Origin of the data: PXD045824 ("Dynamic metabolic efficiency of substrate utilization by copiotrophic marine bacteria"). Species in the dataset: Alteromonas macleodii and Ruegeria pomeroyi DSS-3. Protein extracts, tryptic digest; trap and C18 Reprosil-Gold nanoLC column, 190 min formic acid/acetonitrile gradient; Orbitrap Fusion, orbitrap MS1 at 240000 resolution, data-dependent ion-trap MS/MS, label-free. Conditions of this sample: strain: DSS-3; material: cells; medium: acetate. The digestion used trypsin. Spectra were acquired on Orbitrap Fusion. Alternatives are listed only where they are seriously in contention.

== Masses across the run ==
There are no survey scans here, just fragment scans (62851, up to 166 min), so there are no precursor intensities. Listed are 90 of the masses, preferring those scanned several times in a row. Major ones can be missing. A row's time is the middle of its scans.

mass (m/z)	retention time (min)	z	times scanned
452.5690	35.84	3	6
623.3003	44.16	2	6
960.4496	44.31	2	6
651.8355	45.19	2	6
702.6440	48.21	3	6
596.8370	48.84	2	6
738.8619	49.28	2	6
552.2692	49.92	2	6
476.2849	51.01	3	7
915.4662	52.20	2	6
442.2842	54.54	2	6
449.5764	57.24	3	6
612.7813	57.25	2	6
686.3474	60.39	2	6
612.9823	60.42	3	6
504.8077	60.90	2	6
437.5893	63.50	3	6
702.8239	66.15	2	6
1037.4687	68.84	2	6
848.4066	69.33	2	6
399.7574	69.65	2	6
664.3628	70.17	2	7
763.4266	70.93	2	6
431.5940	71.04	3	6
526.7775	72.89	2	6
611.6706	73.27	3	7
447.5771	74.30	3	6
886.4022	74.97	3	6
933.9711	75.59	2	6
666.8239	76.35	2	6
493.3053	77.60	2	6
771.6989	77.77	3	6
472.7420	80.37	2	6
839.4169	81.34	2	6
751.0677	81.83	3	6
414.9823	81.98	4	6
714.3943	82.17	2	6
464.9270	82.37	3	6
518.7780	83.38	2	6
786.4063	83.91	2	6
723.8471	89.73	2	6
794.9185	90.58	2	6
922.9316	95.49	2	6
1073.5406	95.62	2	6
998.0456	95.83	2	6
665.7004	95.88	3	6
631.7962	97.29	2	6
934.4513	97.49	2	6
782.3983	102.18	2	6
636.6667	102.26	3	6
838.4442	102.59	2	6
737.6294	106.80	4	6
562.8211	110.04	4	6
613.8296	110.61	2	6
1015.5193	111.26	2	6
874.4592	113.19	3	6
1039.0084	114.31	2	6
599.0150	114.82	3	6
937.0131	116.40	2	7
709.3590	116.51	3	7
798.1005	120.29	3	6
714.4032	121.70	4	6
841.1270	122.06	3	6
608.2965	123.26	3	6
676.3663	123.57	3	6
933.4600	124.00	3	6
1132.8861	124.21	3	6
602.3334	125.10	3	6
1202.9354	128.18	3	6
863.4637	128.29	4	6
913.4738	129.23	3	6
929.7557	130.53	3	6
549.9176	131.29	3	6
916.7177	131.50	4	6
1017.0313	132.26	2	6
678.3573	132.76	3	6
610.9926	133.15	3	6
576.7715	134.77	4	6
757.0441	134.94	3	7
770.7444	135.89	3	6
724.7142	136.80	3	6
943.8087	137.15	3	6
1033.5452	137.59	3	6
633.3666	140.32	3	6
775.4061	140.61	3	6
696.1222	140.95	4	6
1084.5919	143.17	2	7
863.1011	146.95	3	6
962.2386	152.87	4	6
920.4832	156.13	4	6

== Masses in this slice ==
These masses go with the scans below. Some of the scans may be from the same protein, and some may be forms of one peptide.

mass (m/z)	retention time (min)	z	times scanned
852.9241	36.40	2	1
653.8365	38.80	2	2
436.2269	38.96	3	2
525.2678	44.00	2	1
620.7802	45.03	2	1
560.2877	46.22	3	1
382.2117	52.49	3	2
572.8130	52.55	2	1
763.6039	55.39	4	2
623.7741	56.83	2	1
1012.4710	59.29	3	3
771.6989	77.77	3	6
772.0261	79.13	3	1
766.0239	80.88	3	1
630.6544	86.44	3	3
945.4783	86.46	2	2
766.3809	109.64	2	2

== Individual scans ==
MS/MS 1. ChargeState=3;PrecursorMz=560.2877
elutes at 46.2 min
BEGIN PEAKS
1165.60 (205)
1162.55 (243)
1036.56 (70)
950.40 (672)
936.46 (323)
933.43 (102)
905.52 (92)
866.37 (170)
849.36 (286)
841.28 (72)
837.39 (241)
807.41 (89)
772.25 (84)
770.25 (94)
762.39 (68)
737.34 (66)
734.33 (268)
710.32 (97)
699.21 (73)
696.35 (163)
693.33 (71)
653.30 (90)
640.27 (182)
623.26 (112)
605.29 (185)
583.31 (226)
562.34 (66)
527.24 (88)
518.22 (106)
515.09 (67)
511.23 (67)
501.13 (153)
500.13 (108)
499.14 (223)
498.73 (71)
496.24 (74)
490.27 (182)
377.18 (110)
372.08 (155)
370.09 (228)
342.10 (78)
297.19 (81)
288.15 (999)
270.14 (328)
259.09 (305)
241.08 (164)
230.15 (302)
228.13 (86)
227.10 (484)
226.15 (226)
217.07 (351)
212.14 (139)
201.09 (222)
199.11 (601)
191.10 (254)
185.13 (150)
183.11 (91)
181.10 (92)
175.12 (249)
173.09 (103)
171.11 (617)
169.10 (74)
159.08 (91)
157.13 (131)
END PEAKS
Labelled peaks: y2-18 at 173.09; y2 at 191.10; b2-18 at 212.14; b2 at 230.15; y3-18 at 270.14; y3 at 288.15; internal PKA at 297.19; y5-18 at 496.24; internal PPAGGM at 511.23; internal PKAPPA at 562.34; b12(2+) at 583.31; b14(2+) at 696.35; b10 at 905.52; b11 at 1036.56; b12 at 1165.60
Top candidate: TKPKAPPAGGMEPEPTA (confidence 0.90)
From: ATP-dependent zinc metalloprotease FtsH (ftsH, Q5LNU8)
Another precursor seems to contribute: AVTDEDLSDR (2+), giving b2 at 171.11; y1 at 175.12; y3 at 377.18; y4 at 490.27; y5 at 605.29; y6 at 734.33; y7 at 849.36; y8 at 950.40

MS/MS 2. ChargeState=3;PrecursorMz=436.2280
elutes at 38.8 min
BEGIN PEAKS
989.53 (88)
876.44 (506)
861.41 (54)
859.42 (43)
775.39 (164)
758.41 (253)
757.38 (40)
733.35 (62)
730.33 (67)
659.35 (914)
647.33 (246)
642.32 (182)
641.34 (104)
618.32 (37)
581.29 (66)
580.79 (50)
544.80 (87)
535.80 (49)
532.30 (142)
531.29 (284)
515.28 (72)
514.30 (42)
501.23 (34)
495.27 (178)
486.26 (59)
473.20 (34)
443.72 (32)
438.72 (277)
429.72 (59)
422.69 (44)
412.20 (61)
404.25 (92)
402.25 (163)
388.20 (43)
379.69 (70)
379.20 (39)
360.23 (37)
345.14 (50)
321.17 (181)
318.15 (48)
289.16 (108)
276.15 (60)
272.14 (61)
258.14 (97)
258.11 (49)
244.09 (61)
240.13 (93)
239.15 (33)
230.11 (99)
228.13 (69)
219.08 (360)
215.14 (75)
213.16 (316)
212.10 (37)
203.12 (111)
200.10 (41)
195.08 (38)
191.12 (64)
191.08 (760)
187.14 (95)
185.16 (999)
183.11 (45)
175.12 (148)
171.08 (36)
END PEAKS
Labelled peaks: internal LT-28 at 187.14; a2 at 191.08; internal TQ-18 at 212.10; internal LT at 215.14; b2 at 219.08; internal TQ at 230.11; internal QD at 244.09; y2-18 at 258.14; y2 at 276.15; b3 at 318.15; internal TQD at 345.14; y6-18(2+) at 379.20; y6-17(2+) at 379.69; y6(2+) at 388.20; y3 at 404.25; y7-18(2+) at 429.72; y7(2+) at 438.72; internal TQDQ at 473.20; y8-18(2+) at 486.26; y8(2+) at 495.27; internal DQKE at 501.23; y4-18 at 514.30; y4-17 at 515.28; y4 at 532.30; y9-18(2+) at 535.80; y9(2+) at 544.80; b10(2+) at 580.79; b10(2+) 13C at 581.29; b6-18 at 642.32; y5 at 647.33; y6-18 at 757.38; y6 at 775.39; y7-17 at 859.42; y7 at 876.44; y8 at 989.53
Top candidate: SMVLTQDQKEK (confidence 0.99)
From: ATP-dependent zinc metalloprotease FtsH (ftsH, Q5LNU8)
Another precursor seems to contribute: IVQEINR (2+), giving y1 at 175.12; b2 at 213.16; y2 at 289.16; y3 at 402.25; y4 at 531.29; y5 at 659.35; y6 at 758.41

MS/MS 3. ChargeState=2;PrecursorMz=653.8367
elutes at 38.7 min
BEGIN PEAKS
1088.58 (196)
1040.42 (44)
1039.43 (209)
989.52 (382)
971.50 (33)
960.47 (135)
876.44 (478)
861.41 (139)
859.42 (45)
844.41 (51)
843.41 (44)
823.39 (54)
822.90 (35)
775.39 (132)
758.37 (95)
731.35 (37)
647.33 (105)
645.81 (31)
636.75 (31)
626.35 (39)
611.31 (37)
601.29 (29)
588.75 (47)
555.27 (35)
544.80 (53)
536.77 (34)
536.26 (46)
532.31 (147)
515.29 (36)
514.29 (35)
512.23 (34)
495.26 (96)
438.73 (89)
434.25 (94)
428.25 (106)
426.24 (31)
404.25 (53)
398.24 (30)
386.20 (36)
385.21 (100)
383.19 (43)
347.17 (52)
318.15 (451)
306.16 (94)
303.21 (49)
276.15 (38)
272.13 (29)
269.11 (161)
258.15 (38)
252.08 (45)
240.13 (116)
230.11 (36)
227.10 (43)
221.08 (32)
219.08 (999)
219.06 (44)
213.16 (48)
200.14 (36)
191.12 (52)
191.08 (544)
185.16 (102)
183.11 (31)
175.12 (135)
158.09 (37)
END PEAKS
Same neutral mass as scan 2, in a different charge state and at about the same time. Recurring here: that scan's y4, y5, y6, y7, y7(2+), y8, y8(2+) and y9(2+).
Labelled peaks: internal VL-28 at 185.16; a2 at 191.08; internal VL at 213.16; b2 at 219.08; internal TQ at 230.11; y2-18 at 258.15; y2 at 276.15; b3 at 318.15; internal QKE at 386.20; y3 at 404.25; y7(2+) at 438.73; y8(2+) at 495.26; y4-18 at 514.29; y4-17 at 515.29; y4 at 532.31; y9(2+) at 544.80; y5 at 647.33; y6-17 at 758.37; y6 at 775.39; y7-17 at 859.42; y7 at 876.44; y8 at 989.52
Top candidate: SMVLTQDQKEK (confidence 0.99)
From: ATP-dependent zinc metalloprotease FtsH (ftsH, Q5LNU8)

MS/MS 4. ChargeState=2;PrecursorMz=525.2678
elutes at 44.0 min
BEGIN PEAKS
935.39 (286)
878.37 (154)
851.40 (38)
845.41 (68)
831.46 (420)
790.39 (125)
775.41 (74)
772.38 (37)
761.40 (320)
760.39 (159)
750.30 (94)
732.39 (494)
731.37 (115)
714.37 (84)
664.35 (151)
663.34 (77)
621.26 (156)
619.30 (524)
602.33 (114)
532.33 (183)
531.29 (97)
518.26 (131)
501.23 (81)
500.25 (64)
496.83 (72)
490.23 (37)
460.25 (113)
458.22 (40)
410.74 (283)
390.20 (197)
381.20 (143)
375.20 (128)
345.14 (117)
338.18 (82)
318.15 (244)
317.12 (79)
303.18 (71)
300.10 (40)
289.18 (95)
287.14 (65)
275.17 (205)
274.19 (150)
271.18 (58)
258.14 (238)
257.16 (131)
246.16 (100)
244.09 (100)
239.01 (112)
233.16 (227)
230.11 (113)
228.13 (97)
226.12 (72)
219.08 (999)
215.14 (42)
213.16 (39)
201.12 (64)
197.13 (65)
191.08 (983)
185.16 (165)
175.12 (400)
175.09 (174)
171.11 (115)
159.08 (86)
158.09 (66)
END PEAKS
Relative to scan 3, the neutral mass is about 257.14 Da lighter. Shared peaks include scan 3's b2 and b3. Shifted by that mass: scan 3's y4 to 275.17 (y2 here), y5 to 390.20 (y3 here), y6 to 518.26 (y4 here), y7 to 619.30 (y5 here), y8 to 732.39 (y6 here).
Labelled peaks: internal VL-28 at 185.16; a2 at 191.08; internal LT-18 at 197.13; internal VL at 213.16; internal LT at 215.14; b2 at 219.08; internal TQ at 230.11; internal QD at 244.09; y2-18 at 257.16; y2-17 at 258.14; y2 at 275.17; b3 at 318.15; internal TQD at 345.14; y3 at 390.20; internal LTQD at 458.22; y4-18 at 500.25; y4-17 at 501.23; y4 at 518.26; y5 at 619.30; y6-18 at 714.37; y6 at 732.39; y7 at 831.46
Top candidate: SMVLTQDQK (confidence 0.99)
From: ATP-dependent zinc metalloprotease FtsH (ftsH, Q5LNU8)
Another precursor seems to contribute: LGGAEMDEAR (2+), giving b2 at 171.11; y1 at 175.12; b3 at 228.13; y2 at 246.16; y3 at 375.20; y4 at 490.23; y5 at 621.26; y6 at 750.30; y8 at 878.37; y9 at 935.39

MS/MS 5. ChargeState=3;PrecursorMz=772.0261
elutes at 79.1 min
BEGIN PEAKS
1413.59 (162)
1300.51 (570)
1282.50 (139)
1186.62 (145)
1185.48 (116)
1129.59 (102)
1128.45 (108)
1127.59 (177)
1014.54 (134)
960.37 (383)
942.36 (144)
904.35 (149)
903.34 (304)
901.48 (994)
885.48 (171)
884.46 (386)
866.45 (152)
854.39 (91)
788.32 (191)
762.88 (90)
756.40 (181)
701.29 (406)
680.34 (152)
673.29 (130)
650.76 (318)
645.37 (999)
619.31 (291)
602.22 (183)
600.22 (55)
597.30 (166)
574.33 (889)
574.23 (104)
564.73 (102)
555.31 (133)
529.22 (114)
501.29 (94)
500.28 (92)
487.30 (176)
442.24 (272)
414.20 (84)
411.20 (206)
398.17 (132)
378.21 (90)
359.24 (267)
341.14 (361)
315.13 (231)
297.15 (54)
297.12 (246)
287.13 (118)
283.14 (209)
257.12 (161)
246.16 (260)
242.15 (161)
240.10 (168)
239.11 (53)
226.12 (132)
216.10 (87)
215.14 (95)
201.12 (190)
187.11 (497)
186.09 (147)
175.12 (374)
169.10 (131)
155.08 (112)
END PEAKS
Labelled peaks: internal GP at 155.08; internal PA at 169.10; y1 at 175.12; internal VS at 187.11; internal SQ at 216.10; internal GPA at 226.12; internal IQ at 242.15; y2 at 246.16; internal QQ at 257.12; internal GPAG at 283.14; internal QAS at 287.13; internal N[+0.9840]GPA at 341.14; y3 at 359.24; y7-18(2+) at 378.21; internal GDIQ at 414.20; y8-18(2+) at 442.24; y4 at 487.30; b10(2+) at 529.22; b11(2+) at 564.73; a5 at 574.23; y5 at 574.33; b5 at 602.22; y6 at 645.37; b13(2+) at 650.76; a6 at 673.29; b6 at 701.29; y7-17 at 756.40; b7 at 788.32; y8-17 at 884.46; y8 at 901.48; b9-18 at 942.36; b9 at 960.37; y10 at 1129.59; b12 at 1185.48; y11 at 1186.62; b13-18 at 1282.50; b13 at 1300.51; b14 at 1413.59
Top candidate: YGEDHVSN[+0.9840]GPAGDIQQASQLAR (confidence 0.98)
From: ATP-dependent zinc metalloprotease FtsH (ftsH, Q5LNU8)

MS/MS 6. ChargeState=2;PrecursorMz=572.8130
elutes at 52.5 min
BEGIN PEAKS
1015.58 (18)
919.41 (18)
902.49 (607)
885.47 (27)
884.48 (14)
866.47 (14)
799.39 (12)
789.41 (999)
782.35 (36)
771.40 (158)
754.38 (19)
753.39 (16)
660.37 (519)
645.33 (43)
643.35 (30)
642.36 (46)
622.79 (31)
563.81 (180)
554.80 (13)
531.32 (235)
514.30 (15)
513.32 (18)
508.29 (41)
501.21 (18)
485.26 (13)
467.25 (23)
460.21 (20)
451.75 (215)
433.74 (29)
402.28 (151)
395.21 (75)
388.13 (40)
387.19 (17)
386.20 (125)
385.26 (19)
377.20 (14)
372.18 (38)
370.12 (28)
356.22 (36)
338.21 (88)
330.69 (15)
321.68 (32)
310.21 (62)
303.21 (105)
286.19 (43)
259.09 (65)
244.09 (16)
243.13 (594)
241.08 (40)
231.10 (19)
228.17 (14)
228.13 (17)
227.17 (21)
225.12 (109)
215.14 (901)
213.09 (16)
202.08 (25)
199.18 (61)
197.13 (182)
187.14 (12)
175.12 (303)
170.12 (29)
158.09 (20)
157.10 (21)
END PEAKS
Labelled peaks: y1-17 at 158.09; y1 at 175.12; internal LI-28 at 199.18; a2 at 215.14; b2-18 at 225.12; internal LI at 227.17; internal VK at 228.17; internal EE-28 at 231.10; internal EE-18 at 241.08; b2 at 243.13; internal EE at 259.09; y2-17 at 286.19; y2 at 303.21; y5-18(2+) at 321.68; y5(2+) at 330.69; b3-18 at 338.21; b3 at 356.22; internal EEE-18 at 370.12; internal IEE at 372.18; y3-17 at 385.26; y6-18(2+) at 386.20; internal EEE at 388.13; y6(2+) at 395.21; y3 at 402.28; y7(2+) at 451.75; b4-18 at 467.25; b4 at 485.26; internal IEEE at 501.21; y8(2+) at 508.29; y4-18 at 513.32; y4-17 at 514.30; y4 at 531.32; prec-18(2+) at 563.81; y5-18 at 642.36; y5 at 660.37; y6-18 at 771.40; y6 at 789.41; y7-18 at 884.48; y7-17 at 885.47; y7 at 902.49; y8 at 1015.58
Top candidate: ELIEEEVKR (confidence 0.99)
From: ATP-dependent zinc metalloprotease FtsH (ftsH, Q5LNU8)

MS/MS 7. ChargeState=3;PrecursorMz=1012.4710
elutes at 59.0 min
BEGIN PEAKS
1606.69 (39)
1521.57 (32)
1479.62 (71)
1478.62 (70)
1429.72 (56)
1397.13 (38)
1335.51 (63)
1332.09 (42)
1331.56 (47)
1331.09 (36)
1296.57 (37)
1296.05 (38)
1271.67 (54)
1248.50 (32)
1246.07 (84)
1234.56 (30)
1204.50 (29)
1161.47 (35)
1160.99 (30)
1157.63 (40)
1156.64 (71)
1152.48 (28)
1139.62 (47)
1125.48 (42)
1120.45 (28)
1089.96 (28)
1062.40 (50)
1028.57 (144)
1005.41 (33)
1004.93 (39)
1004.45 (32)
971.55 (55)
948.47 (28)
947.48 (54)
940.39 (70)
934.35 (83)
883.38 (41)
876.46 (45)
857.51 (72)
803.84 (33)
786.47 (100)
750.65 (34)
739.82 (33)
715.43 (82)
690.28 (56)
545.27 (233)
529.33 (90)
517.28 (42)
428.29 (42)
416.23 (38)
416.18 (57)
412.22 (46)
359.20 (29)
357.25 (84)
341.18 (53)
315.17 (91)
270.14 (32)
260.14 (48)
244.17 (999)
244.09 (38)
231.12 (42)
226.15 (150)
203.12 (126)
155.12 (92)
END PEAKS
Labelled peaks: a2 at 203.12; y2-18 at 226.15; b2 at 231.12; internal DQ at 244.09; y2 at 244.17; internal MK at 260.14; internal KGE at 315.17; y3 at 357.25; internal KGEP at 412.22; b4 at 416.23; y4 at 428.29; a5 at 517.28; y5 at 529.33; b5 at 545.27; y7 at 715.43; b14(2+) at 739.82; y8 at 786.47; b15(2+) at 803.84; y9 at 857.51; b18(2+) at 940.39; b9 at 947.48; y10 at 971.55; y11 at 1028.57; b21(2+) at 1089.96; b22(2+) at 1125.48; b23-17(2+) at 1152.48; y12 at 1156.64; b23(2+) at 1160.99; b24(2+) at 1204.50; b12 at 1234.56; y25(2+) at 1246.07; y13 at 1271.67; b26-17(2+) at 1296.05; b27-18(2+) at 1331.09; b27-17(2+) at 1331.56; y15 at 1429.72; b14 at 1478.62; b14 13C at 1479.62; b15 at 1606.69
Top candidate: VMKGEPPHAGDDEDQGTDQGNAASVTAIPK (confidence 0.99)
From: ATP-dependent zinc metalloprotease FtsH (ftsH, Q5LNU8)

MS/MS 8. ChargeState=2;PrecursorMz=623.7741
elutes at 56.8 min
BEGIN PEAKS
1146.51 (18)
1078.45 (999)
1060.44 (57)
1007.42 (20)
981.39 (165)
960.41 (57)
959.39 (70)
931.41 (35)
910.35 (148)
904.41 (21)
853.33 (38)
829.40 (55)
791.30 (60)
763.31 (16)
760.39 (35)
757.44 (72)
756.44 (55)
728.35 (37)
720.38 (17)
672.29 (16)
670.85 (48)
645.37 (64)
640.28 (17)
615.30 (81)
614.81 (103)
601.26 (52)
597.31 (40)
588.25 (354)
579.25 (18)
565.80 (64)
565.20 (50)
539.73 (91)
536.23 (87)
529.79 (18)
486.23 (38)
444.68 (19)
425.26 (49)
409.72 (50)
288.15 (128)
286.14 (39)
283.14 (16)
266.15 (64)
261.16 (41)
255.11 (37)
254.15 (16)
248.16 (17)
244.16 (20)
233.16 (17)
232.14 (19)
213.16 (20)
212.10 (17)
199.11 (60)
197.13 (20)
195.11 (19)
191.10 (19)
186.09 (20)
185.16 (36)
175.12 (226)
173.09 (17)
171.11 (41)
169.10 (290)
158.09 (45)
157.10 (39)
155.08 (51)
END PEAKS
Labelled peaks: b2 at 169.10; internal PT-28 at 171.11; y2-18 at 173.09; internal AGG at 186.09; y2 at 191.10; internal PP at 195.11; internal PT at 199.11; b3 at 266.15; internal PAGG at 283.14; y3 at 288.15; y5 at 536.23; y8 at 853.33; y9 at 910.35; b10 at 959.39; y10 at 981.39; y11-18 at 1060.44; y11 at 1078.45
Top candidate: APPAGGMEPEPTA and a sodium ion in place of a proton (+21.982 Da), position not fixed by the fragments (confidence 0.90)
From: ATP-dependent zinc metalloprotease FtsH (ftsH, Q5LNU8)

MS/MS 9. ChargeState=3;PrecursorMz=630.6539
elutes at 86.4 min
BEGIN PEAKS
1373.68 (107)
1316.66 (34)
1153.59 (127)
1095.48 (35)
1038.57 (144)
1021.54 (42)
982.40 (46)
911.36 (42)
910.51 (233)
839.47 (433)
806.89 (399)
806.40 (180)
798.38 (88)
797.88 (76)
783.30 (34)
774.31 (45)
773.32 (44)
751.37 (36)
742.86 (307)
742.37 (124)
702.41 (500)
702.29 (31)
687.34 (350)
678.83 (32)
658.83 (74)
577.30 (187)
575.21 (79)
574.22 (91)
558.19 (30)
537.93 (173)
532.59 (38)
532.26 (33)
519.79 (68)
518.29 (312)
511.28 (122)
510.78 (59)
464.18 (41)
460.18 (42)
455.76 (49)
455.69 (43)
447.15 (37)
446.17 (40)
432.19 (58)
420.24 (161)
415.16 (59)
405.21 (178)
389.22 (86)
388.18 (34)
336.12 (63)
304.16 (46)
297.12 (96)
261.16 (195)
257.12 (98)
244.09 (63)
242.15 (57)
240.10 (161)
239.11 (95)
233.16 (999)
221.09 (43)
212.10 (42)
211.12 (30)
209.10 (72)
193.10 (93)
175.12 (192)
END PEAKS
Labelled peaks: y1 at 175.12; internal GY-28 at 193.10; internal AH at 209.10; internal GY at 221.09; a2 at 233.16; internal IQ at 242.15; internal DQ at 244.09; internal QQ at 257.12; b2 at 261.16; y2 at 304.16; internal GYD at 336.12; y3-17 at 388.18; b3 at 389.22; y3 at 405.21; y7(2+) at 420.24; y8(2+) at 455.76; internal QGYD at 464.18; y9-18(2+) at 510.78; y9-17(2+) at 511.28; y4 at 518.29; y9(2+) at 519.79; y10(2+) at 577.30; y11(2+) at 658.83; y12-17(2+) at 678.83; y12(2+) at 687.34; y6 at 702.41; y13-18(2+) at 742.37; y13-17(2+) at 742.86; y13(2+) at 751.37; y14-18(2+) at 806.40; y14-17(2+) at 806.89; y7 at 839.47; y8 at 910.51; y9-17 at 1021.54; y9 at 1038.57; y10 at 1153.59; y11 at 1316.66; y12 at 1373.68
Top candidate: FIQQGYDQAHAILTER (confidence 0.99)
From: ATP-dependent zinc metalloprotease FtsH (ftsH, Q5LNU8)

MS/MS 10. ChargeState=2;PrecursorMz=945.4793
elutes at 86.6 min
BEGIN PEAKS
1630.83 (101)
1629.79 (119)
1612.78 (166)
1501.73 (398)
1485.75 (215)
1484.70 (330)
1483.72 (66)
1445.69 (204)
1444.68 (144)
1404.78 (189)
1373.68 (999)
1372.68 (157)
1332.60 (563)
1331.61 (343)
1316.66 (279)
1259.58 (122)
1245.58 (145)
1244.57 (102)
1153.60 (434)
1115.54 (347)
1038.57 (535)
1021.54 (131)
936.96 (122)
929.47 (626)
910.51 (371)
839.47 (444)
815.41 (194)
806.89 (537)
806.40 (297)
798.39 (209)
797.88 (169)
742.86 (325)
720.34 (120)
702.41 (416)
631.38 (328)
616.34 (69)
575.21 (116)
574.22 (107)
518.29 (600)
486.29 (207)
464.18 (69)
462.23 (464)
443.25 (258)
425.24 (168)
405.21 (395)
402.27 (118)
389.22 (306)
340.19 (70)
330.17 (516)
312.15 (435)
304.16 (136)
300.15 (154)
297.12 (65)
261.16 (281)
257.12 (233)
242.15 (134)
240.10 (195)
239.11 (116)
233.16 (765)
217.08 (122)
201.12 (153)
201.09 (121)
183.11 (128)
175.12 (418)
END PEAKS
The same neutral mass as scan 9, at another charge and at about the same time. Recurring here: that scan's y4, y6, y7, y8, y9, y10, y11 and y12.
Labelled peaks: y1 at 175.12; a2 at 233.16; internal IQ at 242.15; internal QQ at 257.12; b2 at 261.16; y2 at 304.16; b3 at 389.22; y3 at 405.21; internal QGYD at 464.18; y4 at 518.29; y5 at 631.38; y6 at 702.41; b6-17 at 720.34; y13-17(2+) at 742.86; y14-18(2+) at 806.40; y14-17(2+) at 806.89; y14(2+) at 815.41; y7 at 839.47; y8 at 910.51; prec-17(2+) at 936.96; y9-17 at 1021.54; y9 at 1038.57; y10 at 1153.60; b11 at 1259.58; y11 at 1316.66; y12 at 1373.68; y13-18 at 1483.72; y13-17 at 1484.70; b13 at 1485.75; y13 at 1501.73; y14-17 at 1612.78; y14 at 1629.79
Top candidate: FIQQGYDQAHAILTER (confidence 0.99)
From: ATP-dependent zinc metalloprotease FtsH (ftsH, Q5LNU8)
Another precursor seems to contribute: LSELLSEGEPIAADSRAE (2+), giving b2 at 201.12; b3 at 330.17; b4 at 443.25; y4 at 462.23; y9 at 929.47; y11 at 1115.54; y12 at 1244.57; y13 at 1331.61

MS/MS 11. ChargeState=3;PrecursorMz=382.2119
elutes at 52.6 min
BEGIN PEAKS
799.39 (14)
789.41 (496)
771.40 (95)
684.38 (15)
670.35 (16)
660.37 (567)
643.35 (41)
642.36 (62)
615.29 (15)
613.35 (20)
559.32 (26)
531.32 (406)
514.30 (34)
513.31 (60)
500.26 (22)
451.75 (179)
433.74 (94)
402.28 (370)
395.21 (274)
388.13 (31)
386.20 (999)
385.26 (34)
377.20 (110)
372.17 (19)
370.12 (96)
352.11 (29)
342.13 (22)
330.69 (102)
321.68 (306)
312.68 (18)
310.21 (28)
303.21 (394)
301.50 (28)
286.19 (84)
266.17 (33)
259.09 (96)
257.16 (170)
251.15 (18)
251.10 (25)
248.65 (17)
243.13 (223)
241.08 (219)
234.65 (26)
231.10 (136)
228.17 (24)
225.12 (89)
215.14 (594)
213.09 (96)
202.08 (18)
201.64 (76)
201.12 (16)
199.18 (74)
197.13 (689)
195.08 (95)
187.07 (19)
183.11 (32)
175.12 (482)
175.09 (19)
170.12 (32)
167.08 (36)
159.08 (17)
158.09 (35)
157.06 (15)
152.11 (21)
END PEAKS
The same neutral mass as scan 6, in a different charge state and at about the same time. Shared peaks include that scan's y2, y3, y4, y5, y5(2+), y6, y6(2+) and y7(2+).
Labelled peaks: y1-17 at 158.09; y1 at 175.12; y3(2+) at 201.64; a2 at 215.14; b2-18 at 225.12; internal VK at 228.17; internal EE-28 at 231.10; internal EE-18 at 241.08; b2 at 243.13; y4-18(2+) at 257.16; internal EE at 259.09; y4(2+) at 266.17; y2-17 at 286.19; y7(3+) at 301.50; y2 at 303.21; y5-18(2+) at 321.68; y5(2+) at 330.69; internal EEE-18 at 370.12; internal IEE at 372.17; y3-17 at 385.26; y6-18(2+) at 386.20; internal EEE at 388.13; y6(2+) at 395.21; y3 at 402.28; y7(2+) at 451.75; y4-18 at 513.31; y4 at 531.32; y5-18 at 642.36; y5 at 660.37; y6-18 at 771.40; y6 at 789.41
Top candidate: ELIEEEVKR (confidence 0.99)
From: ATP-dependent zinc metalloprotease FtsH (ftsH, Q5LNU8)

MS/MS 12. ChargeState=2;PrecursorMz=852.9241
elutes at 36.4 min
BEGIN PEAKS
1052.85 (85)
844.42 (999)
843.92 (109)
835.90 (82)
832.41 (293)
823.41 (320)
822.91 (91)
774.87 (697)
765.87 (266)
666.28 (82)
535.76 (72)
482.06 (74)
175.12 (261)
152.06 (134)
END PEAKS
Labelled peaks: none made
Top candidate: unidentified

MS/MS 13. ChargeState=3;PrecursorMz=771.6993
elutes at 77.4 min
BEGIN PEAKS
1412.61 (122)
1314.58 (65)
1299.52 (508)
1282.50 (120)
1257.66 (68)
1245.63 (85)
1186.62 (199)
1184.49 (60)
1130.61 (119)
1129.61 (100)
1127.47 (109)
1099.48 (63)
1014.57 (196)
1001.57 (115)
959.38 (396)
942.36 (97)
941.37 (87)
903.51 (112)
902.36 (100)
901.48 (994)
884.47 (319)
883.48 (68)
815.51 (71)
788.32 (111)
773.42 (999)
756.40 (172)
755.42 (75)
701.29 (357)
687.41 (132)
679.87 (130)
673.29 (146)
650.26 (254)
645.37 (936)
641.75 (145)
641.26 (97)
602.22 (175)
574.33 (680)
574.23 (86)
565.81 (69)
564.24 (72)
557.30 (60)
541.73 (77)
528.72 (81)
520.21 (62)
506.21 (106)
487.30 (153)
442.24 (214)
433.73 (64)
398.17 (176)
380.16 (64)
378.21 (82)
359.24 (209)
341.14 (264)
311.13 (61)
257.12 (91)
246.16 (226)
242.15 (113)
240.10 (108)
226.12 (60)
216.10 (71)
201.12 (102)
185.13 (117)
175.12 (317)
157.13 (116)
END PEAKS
Relative to scan 5, the neutral mass is about 0.98 Da lighter. Shared peaks include scan 5's y1, y2, y3, y4, y5, y6, y8 and y11. Shifted by that mass, divided by the ion's charge: that scan's b9 to 959.38, b10(2+) to 528.72, b11(2+) to 564.24, b12 to 1184.49, b13 to 1299.52.
Labelled peaks: internal LA-28 at 157.13; y1 at 175.12; internal LA at 185.13; internal SQ at 216.10; internal GPA at 226.12; internal IQ at 242.15; y2 at 246.16; internal QQ at 257.12; internal PAGD at 341.14; y3 at 359.24; y7-18(2+) at 378.21; y8-18(2+) at 442.24; y4 at 487.30; b10-17(2+) at 520.21; b10(2+) at 528.72; y5-17 at 557.30; b11(2+) at 564.24; a5 at 574.23; y5 at 574.33; b5 at 602.22; b13-18(2+) at 641.26; b13-17(2+) at 641.75; y6 at 645.37; b13(2+) at 650.26; a6 at 673.29; b6 at 701.29; y7-18 at 755.42; y7-17 at 756.40; y7 at 773.42; b7 at 788.32; y8-18 at 883.48; y8 at 901.48; b8 at 902.36; b9-18 at 941.37; b9-17 at 942.36; b9 at 959.38; y9 at 1014.57; a11 at 1099.48; b11 at 1127.47; b12 at 1184.49; y11 at 1186.62; y12 at 1257.66; b13-17 at 1282.50; b13 at 1299.52; b14 at 1412.61
Top candidate: YGEDHVSNGPAGDIQQASQLAR (confidence 0.99)
From: ATP-dependent zinc metalloprotease FtsH (ftsH, Q5LNU8)

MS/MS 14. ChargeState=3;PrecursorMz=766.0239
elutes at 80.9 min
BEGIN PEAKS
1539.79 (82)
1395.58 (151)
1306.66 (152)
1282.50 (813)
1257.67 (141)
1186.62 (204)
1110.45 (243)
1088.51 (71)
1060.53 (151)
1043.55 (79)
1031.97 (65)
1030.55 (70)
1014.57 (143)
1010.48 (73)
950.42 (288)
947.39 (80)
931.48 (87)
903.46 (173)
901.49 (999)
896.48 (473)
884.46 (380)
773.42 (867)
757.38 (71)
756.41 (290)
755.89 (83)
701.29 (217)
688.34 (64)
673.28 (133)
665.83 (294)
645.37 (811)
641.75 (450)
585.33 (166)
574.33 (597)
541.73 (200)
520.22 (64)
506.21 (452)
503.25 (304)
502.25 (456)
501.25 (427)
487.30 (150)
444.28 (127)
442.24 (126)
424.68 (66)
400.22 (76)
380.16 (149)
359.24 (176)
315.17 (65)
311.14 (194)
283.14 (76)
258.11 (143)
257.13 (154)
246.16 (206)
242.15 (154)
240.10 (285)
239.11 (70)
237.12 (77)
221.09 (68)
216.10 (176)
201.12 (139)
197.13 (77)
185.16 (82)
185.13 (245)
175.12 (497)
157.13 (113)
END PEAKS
Compared with scan 13, this peptide measures about 17.03 Da lighter. Recurring here: that scan's y4, y5, y6, y7, y8, y9, y11 and y12. Shifted by that mass, divided by the ion's charge: that scan's b10(2+) to 520.22, b11 to 1110.45, b13 to 1282.50, b13(2+) to 641.75, b14 to 1395.58.
Labelled peaks: internal LA-28 at 157.13; y1 at 175.12; internal LA at 185.13; internal SQ at 216.10; b2 at 221.09; internal IQ at 242.15; y2 at 246.16; internal QQ at 257.13; internal GPAG at 283.14; y3 at 359.24; internal ASQL at 400.22; y8-18(2+) at 442.24; y4 at 487.30; b10(2+) at 520.22; y5 at 574.33; b13(2+) at 641.75; y6 at 645.37; b6 at 701.29; y7-17 at 756.41; y7 at 773.42; y8-17 at 884.46; y8 at 901.49; y9 at 1014.57; b11 at 1110.45; y11 at 1186.62; y12 at 1257.67; b13 at 1282.50; b14 at 1395.58
Top candidate: YGEDHVSN[-17.0265]GPAGDIQQASQLAR (confidence 0.70) / something unlisted (confidence 0.30)
From: ATP-dependent zinc metalloprotease FtsH (ftsH, Q5LNU8), if the peptide is right

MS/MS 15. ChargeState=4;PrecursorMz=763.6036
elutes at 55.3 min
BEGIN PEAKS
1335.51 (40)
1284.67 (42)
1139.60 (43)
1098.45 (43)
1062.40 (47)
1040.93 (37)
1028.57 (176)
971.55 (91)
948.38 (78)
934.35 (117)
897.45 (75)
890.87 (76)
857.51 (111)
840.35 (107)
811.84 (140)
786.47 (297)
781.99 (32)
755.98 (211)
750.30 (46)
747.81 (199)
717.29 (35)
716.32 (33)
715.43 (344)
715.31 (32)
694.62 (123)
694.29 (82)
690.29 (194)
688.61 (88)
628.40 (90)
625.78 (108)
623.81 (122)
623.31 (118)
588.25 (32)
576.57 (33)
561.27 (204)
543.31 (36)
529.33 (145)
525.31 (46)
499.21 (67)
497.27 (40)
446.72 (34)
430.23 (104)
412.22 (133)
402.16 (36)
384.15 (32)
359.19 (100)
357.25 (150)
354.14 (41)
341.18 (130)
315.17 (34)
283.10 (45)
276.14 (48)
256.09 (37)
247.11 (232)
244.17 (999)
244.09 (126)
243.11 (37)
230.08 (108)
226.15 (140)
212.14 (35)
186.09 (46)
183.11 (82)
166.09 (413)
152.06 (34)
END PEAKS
Compared with scan 7, this peptide measures about 15.99 Da heavier. Recurring here: scan 7's y2, y3, y5, y7, y8, y9, y10 and y11. Moved by the same mass, divided by the ion's charge: that scan's b2 to 247.11, b5 to 561.27, b14(2+) to 747.81, b15(2+) to 811.84, b18(2+) to 948.38.
Labelled peaks: b2-64 at 183.11; internal QG at 186.09; y2-18 at 226.15; internal GNA at 243.11; internal DQ at 244.09; y2 at 244.17; b2 at 247.11; internal M[+15.9949]K at 276.14; internal KGE at 315.17; y3 at 357.25; internal ASVT at 359.19; internal DQGT at 402.16; internal KGEP at 412.22; b8(2+) at 446.72; b5-64 at 497.27; y5 at 529.33; b5 at 561.27; b12(2+) at 625.78; y6 at 628.40; b13(2+) at 690.29; b20(3+) at 694.29; b20(3+) 13C at 694.62; y7 at 715.43; b14(2+) at 747.81; b22(3+) at 755.98; y8 at 786.47; b15(2+) at 811.84; b16(2+) at 840.35; y9 at 857.51; b17(2+) at 890.87; b18(2+) at 948.38; y10 at 971.55; y11 at 1028.57; b20(2+) at 1040.93; y12-17 at 1139.60
Top candidate: VM[+15.9949]KGEPPHAGDDEDQGTDQGNAASVTAIPK (confidence 0.99)
From: ATP-dependent zinc metalloprotease FtsH (ftsH, Q5LNU8)

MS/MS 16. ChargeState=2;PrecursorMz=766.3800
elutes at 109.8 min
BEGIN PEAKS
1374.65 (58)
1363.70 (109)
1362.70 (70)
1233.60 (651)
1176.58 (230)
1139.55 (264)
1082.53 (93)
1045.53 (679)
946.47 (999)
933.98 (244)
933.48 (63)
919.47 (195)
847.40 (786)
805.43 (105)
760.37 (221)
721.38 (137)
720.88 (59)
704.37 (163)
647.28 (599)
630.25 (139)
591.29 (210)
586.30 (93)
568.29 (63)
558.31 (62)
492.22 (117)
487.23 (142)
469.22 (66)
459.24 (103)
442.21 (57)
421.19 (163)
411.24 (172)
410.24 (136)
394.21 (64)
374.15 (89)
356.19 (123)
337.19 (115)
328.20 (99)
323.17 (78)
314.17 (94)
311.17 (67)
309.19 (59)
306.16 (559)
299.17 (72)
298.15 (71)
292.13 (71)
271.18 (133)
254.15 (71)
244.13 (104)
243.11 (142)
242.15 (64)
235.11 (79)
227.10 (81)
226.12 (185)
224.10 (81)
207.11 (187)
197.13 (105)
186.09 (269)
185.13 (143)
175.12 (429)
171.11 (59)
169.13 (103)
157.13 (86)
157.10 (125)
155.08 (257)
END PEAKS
Labelled peaks: internal AL-28 at 157.13; internal LG at 171.11; y1 at 175.12; internal AL at 185.13; b3 at 186.09; internal PE at 227.10; internal GAL at 242.15; a4 at 271.18; b4 at 299.17; a5 at 328.20; b5 at 356.19; y3 at 421.19; a6 at 459.24; b6-18 at 469.22; b6 at 487.23; a7 at 558.31; b7-18 at 568.29; b7 at 586.30; y5-17 at 630.25; y5 at 647.28; y6 at 760.37; y7 at 847.40; y8 at 946.47; y9 at 1045.53; y10 at 1176.58; y11 at 1233.60
Top candidate: GGALGMVVSLPEMDR (confidence 0.99)
From: ATP-dependent zinc metalloprotease FtsH (ftsH, Q5LNU8)

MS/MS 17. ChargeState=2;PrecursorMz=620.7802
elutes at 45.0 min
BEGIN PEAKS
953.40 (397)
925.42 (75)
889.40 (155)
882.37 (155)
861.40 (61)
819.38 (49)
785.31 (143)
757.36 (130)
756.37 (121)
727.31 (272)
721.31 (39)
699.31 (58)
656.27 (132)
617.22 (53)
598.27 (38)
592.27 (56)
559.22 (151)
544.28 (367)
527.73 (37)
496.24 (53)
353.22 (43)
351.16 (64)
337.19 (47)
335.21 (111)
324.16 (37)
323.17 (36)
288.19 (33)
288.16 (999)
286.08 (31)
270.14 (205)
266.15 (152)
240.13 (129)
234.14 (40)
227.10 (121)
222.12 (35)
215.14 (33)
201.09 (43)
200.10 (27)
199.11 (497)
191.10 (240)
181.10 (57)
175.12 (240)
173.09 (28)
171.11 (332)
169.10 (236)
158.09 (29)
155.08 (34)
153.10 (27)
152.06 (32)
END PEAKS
Against scan 8, the neutral mass is about 5.99 Da lighter. Recurring here: that scan's b2, b3, y2 and y3. Moved by the same mass: scan 8's b10 to 953.40.
Labelled peaks: b2 at 169.10; internal PT-28 at 171.11; y2-18 at 173.09; internal PT-18 at 181.10; y2 at 191.10; internal PT at 199.11; internal EP at 227.10; b3 at 266.15; y3-18 at 270.14; y3 at 288.16; internal PPAG at 323.17; internal PEP at 324.16; b4 at 337.19; y5-18 at 496.24; internal PAGGM[+15.9949]E at 559.22; b7 at 598.27; a8 at 699.31; b8 at 727.31; b10-64 at 889.40; b10 at 953.40
Top candidate: APPAGGM[+15.9949]EPEPTA (confidence 0.99)
From: ATP-dependent zinc metalloprotease FtsH (ftsH, Q5LNU8)

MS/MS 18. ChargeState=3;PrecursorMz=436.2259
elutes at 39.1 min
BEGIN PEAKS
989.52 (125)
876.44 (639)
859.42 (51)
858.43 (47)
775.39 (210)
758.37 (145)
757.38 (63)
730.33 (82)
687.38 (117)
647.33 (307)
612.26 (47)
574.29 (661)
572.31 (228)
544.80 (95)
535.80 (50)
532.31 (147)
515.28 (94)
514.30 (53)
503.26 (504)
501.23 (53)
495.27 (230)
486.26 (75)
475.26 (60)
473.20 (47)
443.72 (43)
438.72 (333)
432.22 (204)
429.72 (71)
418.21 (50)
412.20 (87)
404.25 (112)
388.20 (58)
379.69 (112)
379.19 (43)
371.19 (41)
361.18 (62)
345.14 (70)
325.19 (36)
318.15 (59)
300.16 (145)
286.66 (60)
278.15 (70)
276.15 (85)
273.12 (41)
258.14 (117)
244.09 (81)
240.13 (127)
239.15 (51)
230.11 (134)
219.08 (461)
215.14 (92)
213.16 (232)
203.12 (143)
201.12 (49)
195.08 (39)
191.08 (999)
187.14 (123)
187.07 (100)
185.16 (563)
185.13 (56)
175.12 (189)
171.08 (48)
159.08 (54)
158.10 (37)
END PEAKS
The same neutral mass as scan 3, at another charge and at about the same time. Recurring here: that scan's y4, y5, y6, y7, y7(2+), y8, y8(2+) and y9(2+).
Labelled peaks: internal VL-28 at 185.16; internal LT-28 at 187.14; a2 at 191.08; internal VL at 213.16; internal LT at 215.14; b2 at 219.08; internal TQ at 230.11; internal QD at 244.09; y2-18 at 258.14; y2 at 276.15; b3 at 318.15; internal TQD at 345.14; y6-18(2+) at 379.19; y6-17(2+) at 379.69; y6(2+) at 388.20; y3 at 404.25; y7-18(2+) at 429.72; y7(2+) at 438.72; internal TQDQ at 473.20; y8-18(2+) at 486.26; y8(2+) at 495.27; internal DQKE at 501.23; y4-18 at 514.30; y4-17 at 515.28; y4 at 532.31; y9-18(2+) at 535.80; y9(2+) at 544.80; y5 at 647.33; y6-18 at 757.38; y6-17 at 758.37; y6 at 775.39; y7-18 at 858.43; y7-17 at 859.42; y7 at 876.44; y8 at 989.52
Top candidate: SMVLTQDQKEK (confidence 0.99)
From: ATP-dependent zinc metalloprotease FtsH (ftsH, Q5LNU8)

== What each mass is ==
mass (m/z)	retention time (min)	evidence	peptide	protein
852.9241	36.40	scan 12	unknown	-
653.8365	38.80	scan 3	SMVLTQDQKEK	ftsH
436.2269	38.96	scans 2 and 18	SMVLTQDQKEK	ftsH
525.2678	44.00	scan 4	SMVLTQDQK	ftsH
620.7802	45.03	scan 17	APPAGGM[+15.9949]EPEPTA	ftsH
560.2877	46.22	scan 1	TKPKAPPAGGMEPEPTA	ftsH
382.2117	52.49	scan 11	ELIEEEVKR	ftsH
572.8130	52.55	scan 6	ELIEEEVKR	ftsH
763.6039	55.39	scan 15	VM[+15.9949]KGEPPHAGDDEDQGTDQGNAASVTAIPK	ftsH
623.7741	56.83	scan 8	APPAGGMEPEPTA + a sodium ion in place of a proton (+21.982 Da) (site open)	ftsH
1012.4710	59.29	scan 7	VMKGEPPHAGDDEDQGTDQGNAASVTAIPK	ftsH
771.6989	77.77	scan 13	YGEDHVSNGPAGDIQQASQLAR	ftsH
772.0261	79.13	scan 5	YGEDHVSN[+0.9840]GPAGDIQQASQLAR	ftsH
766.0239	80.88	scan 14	YGEDHVSN[-17.0265]GPAGDIQQASQLAR (uncertain)	ftsH, if the peptide is right
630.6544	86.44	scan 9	FIQQGYDQAHAILTER	ftsH
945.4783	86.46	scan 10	FIQQGYDQAHAILTER	ftsH
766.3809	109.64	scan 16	GGALGMVVSLPEMDR	ftsH

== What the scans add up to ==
- Scans 1, 2, 3, 4, 5, 6, 7, 8, 9, 10, 11, 13, 15, 16, 17 and 18: 9 peptides of ATP-dependent zinc metalloprotease FtsH (ftsH, Q5LNU8). These scans cover residues 404-414, 444-458, 484-505, 544-568 and 593-639 of its 639 residues. Scan 14 may belong here too.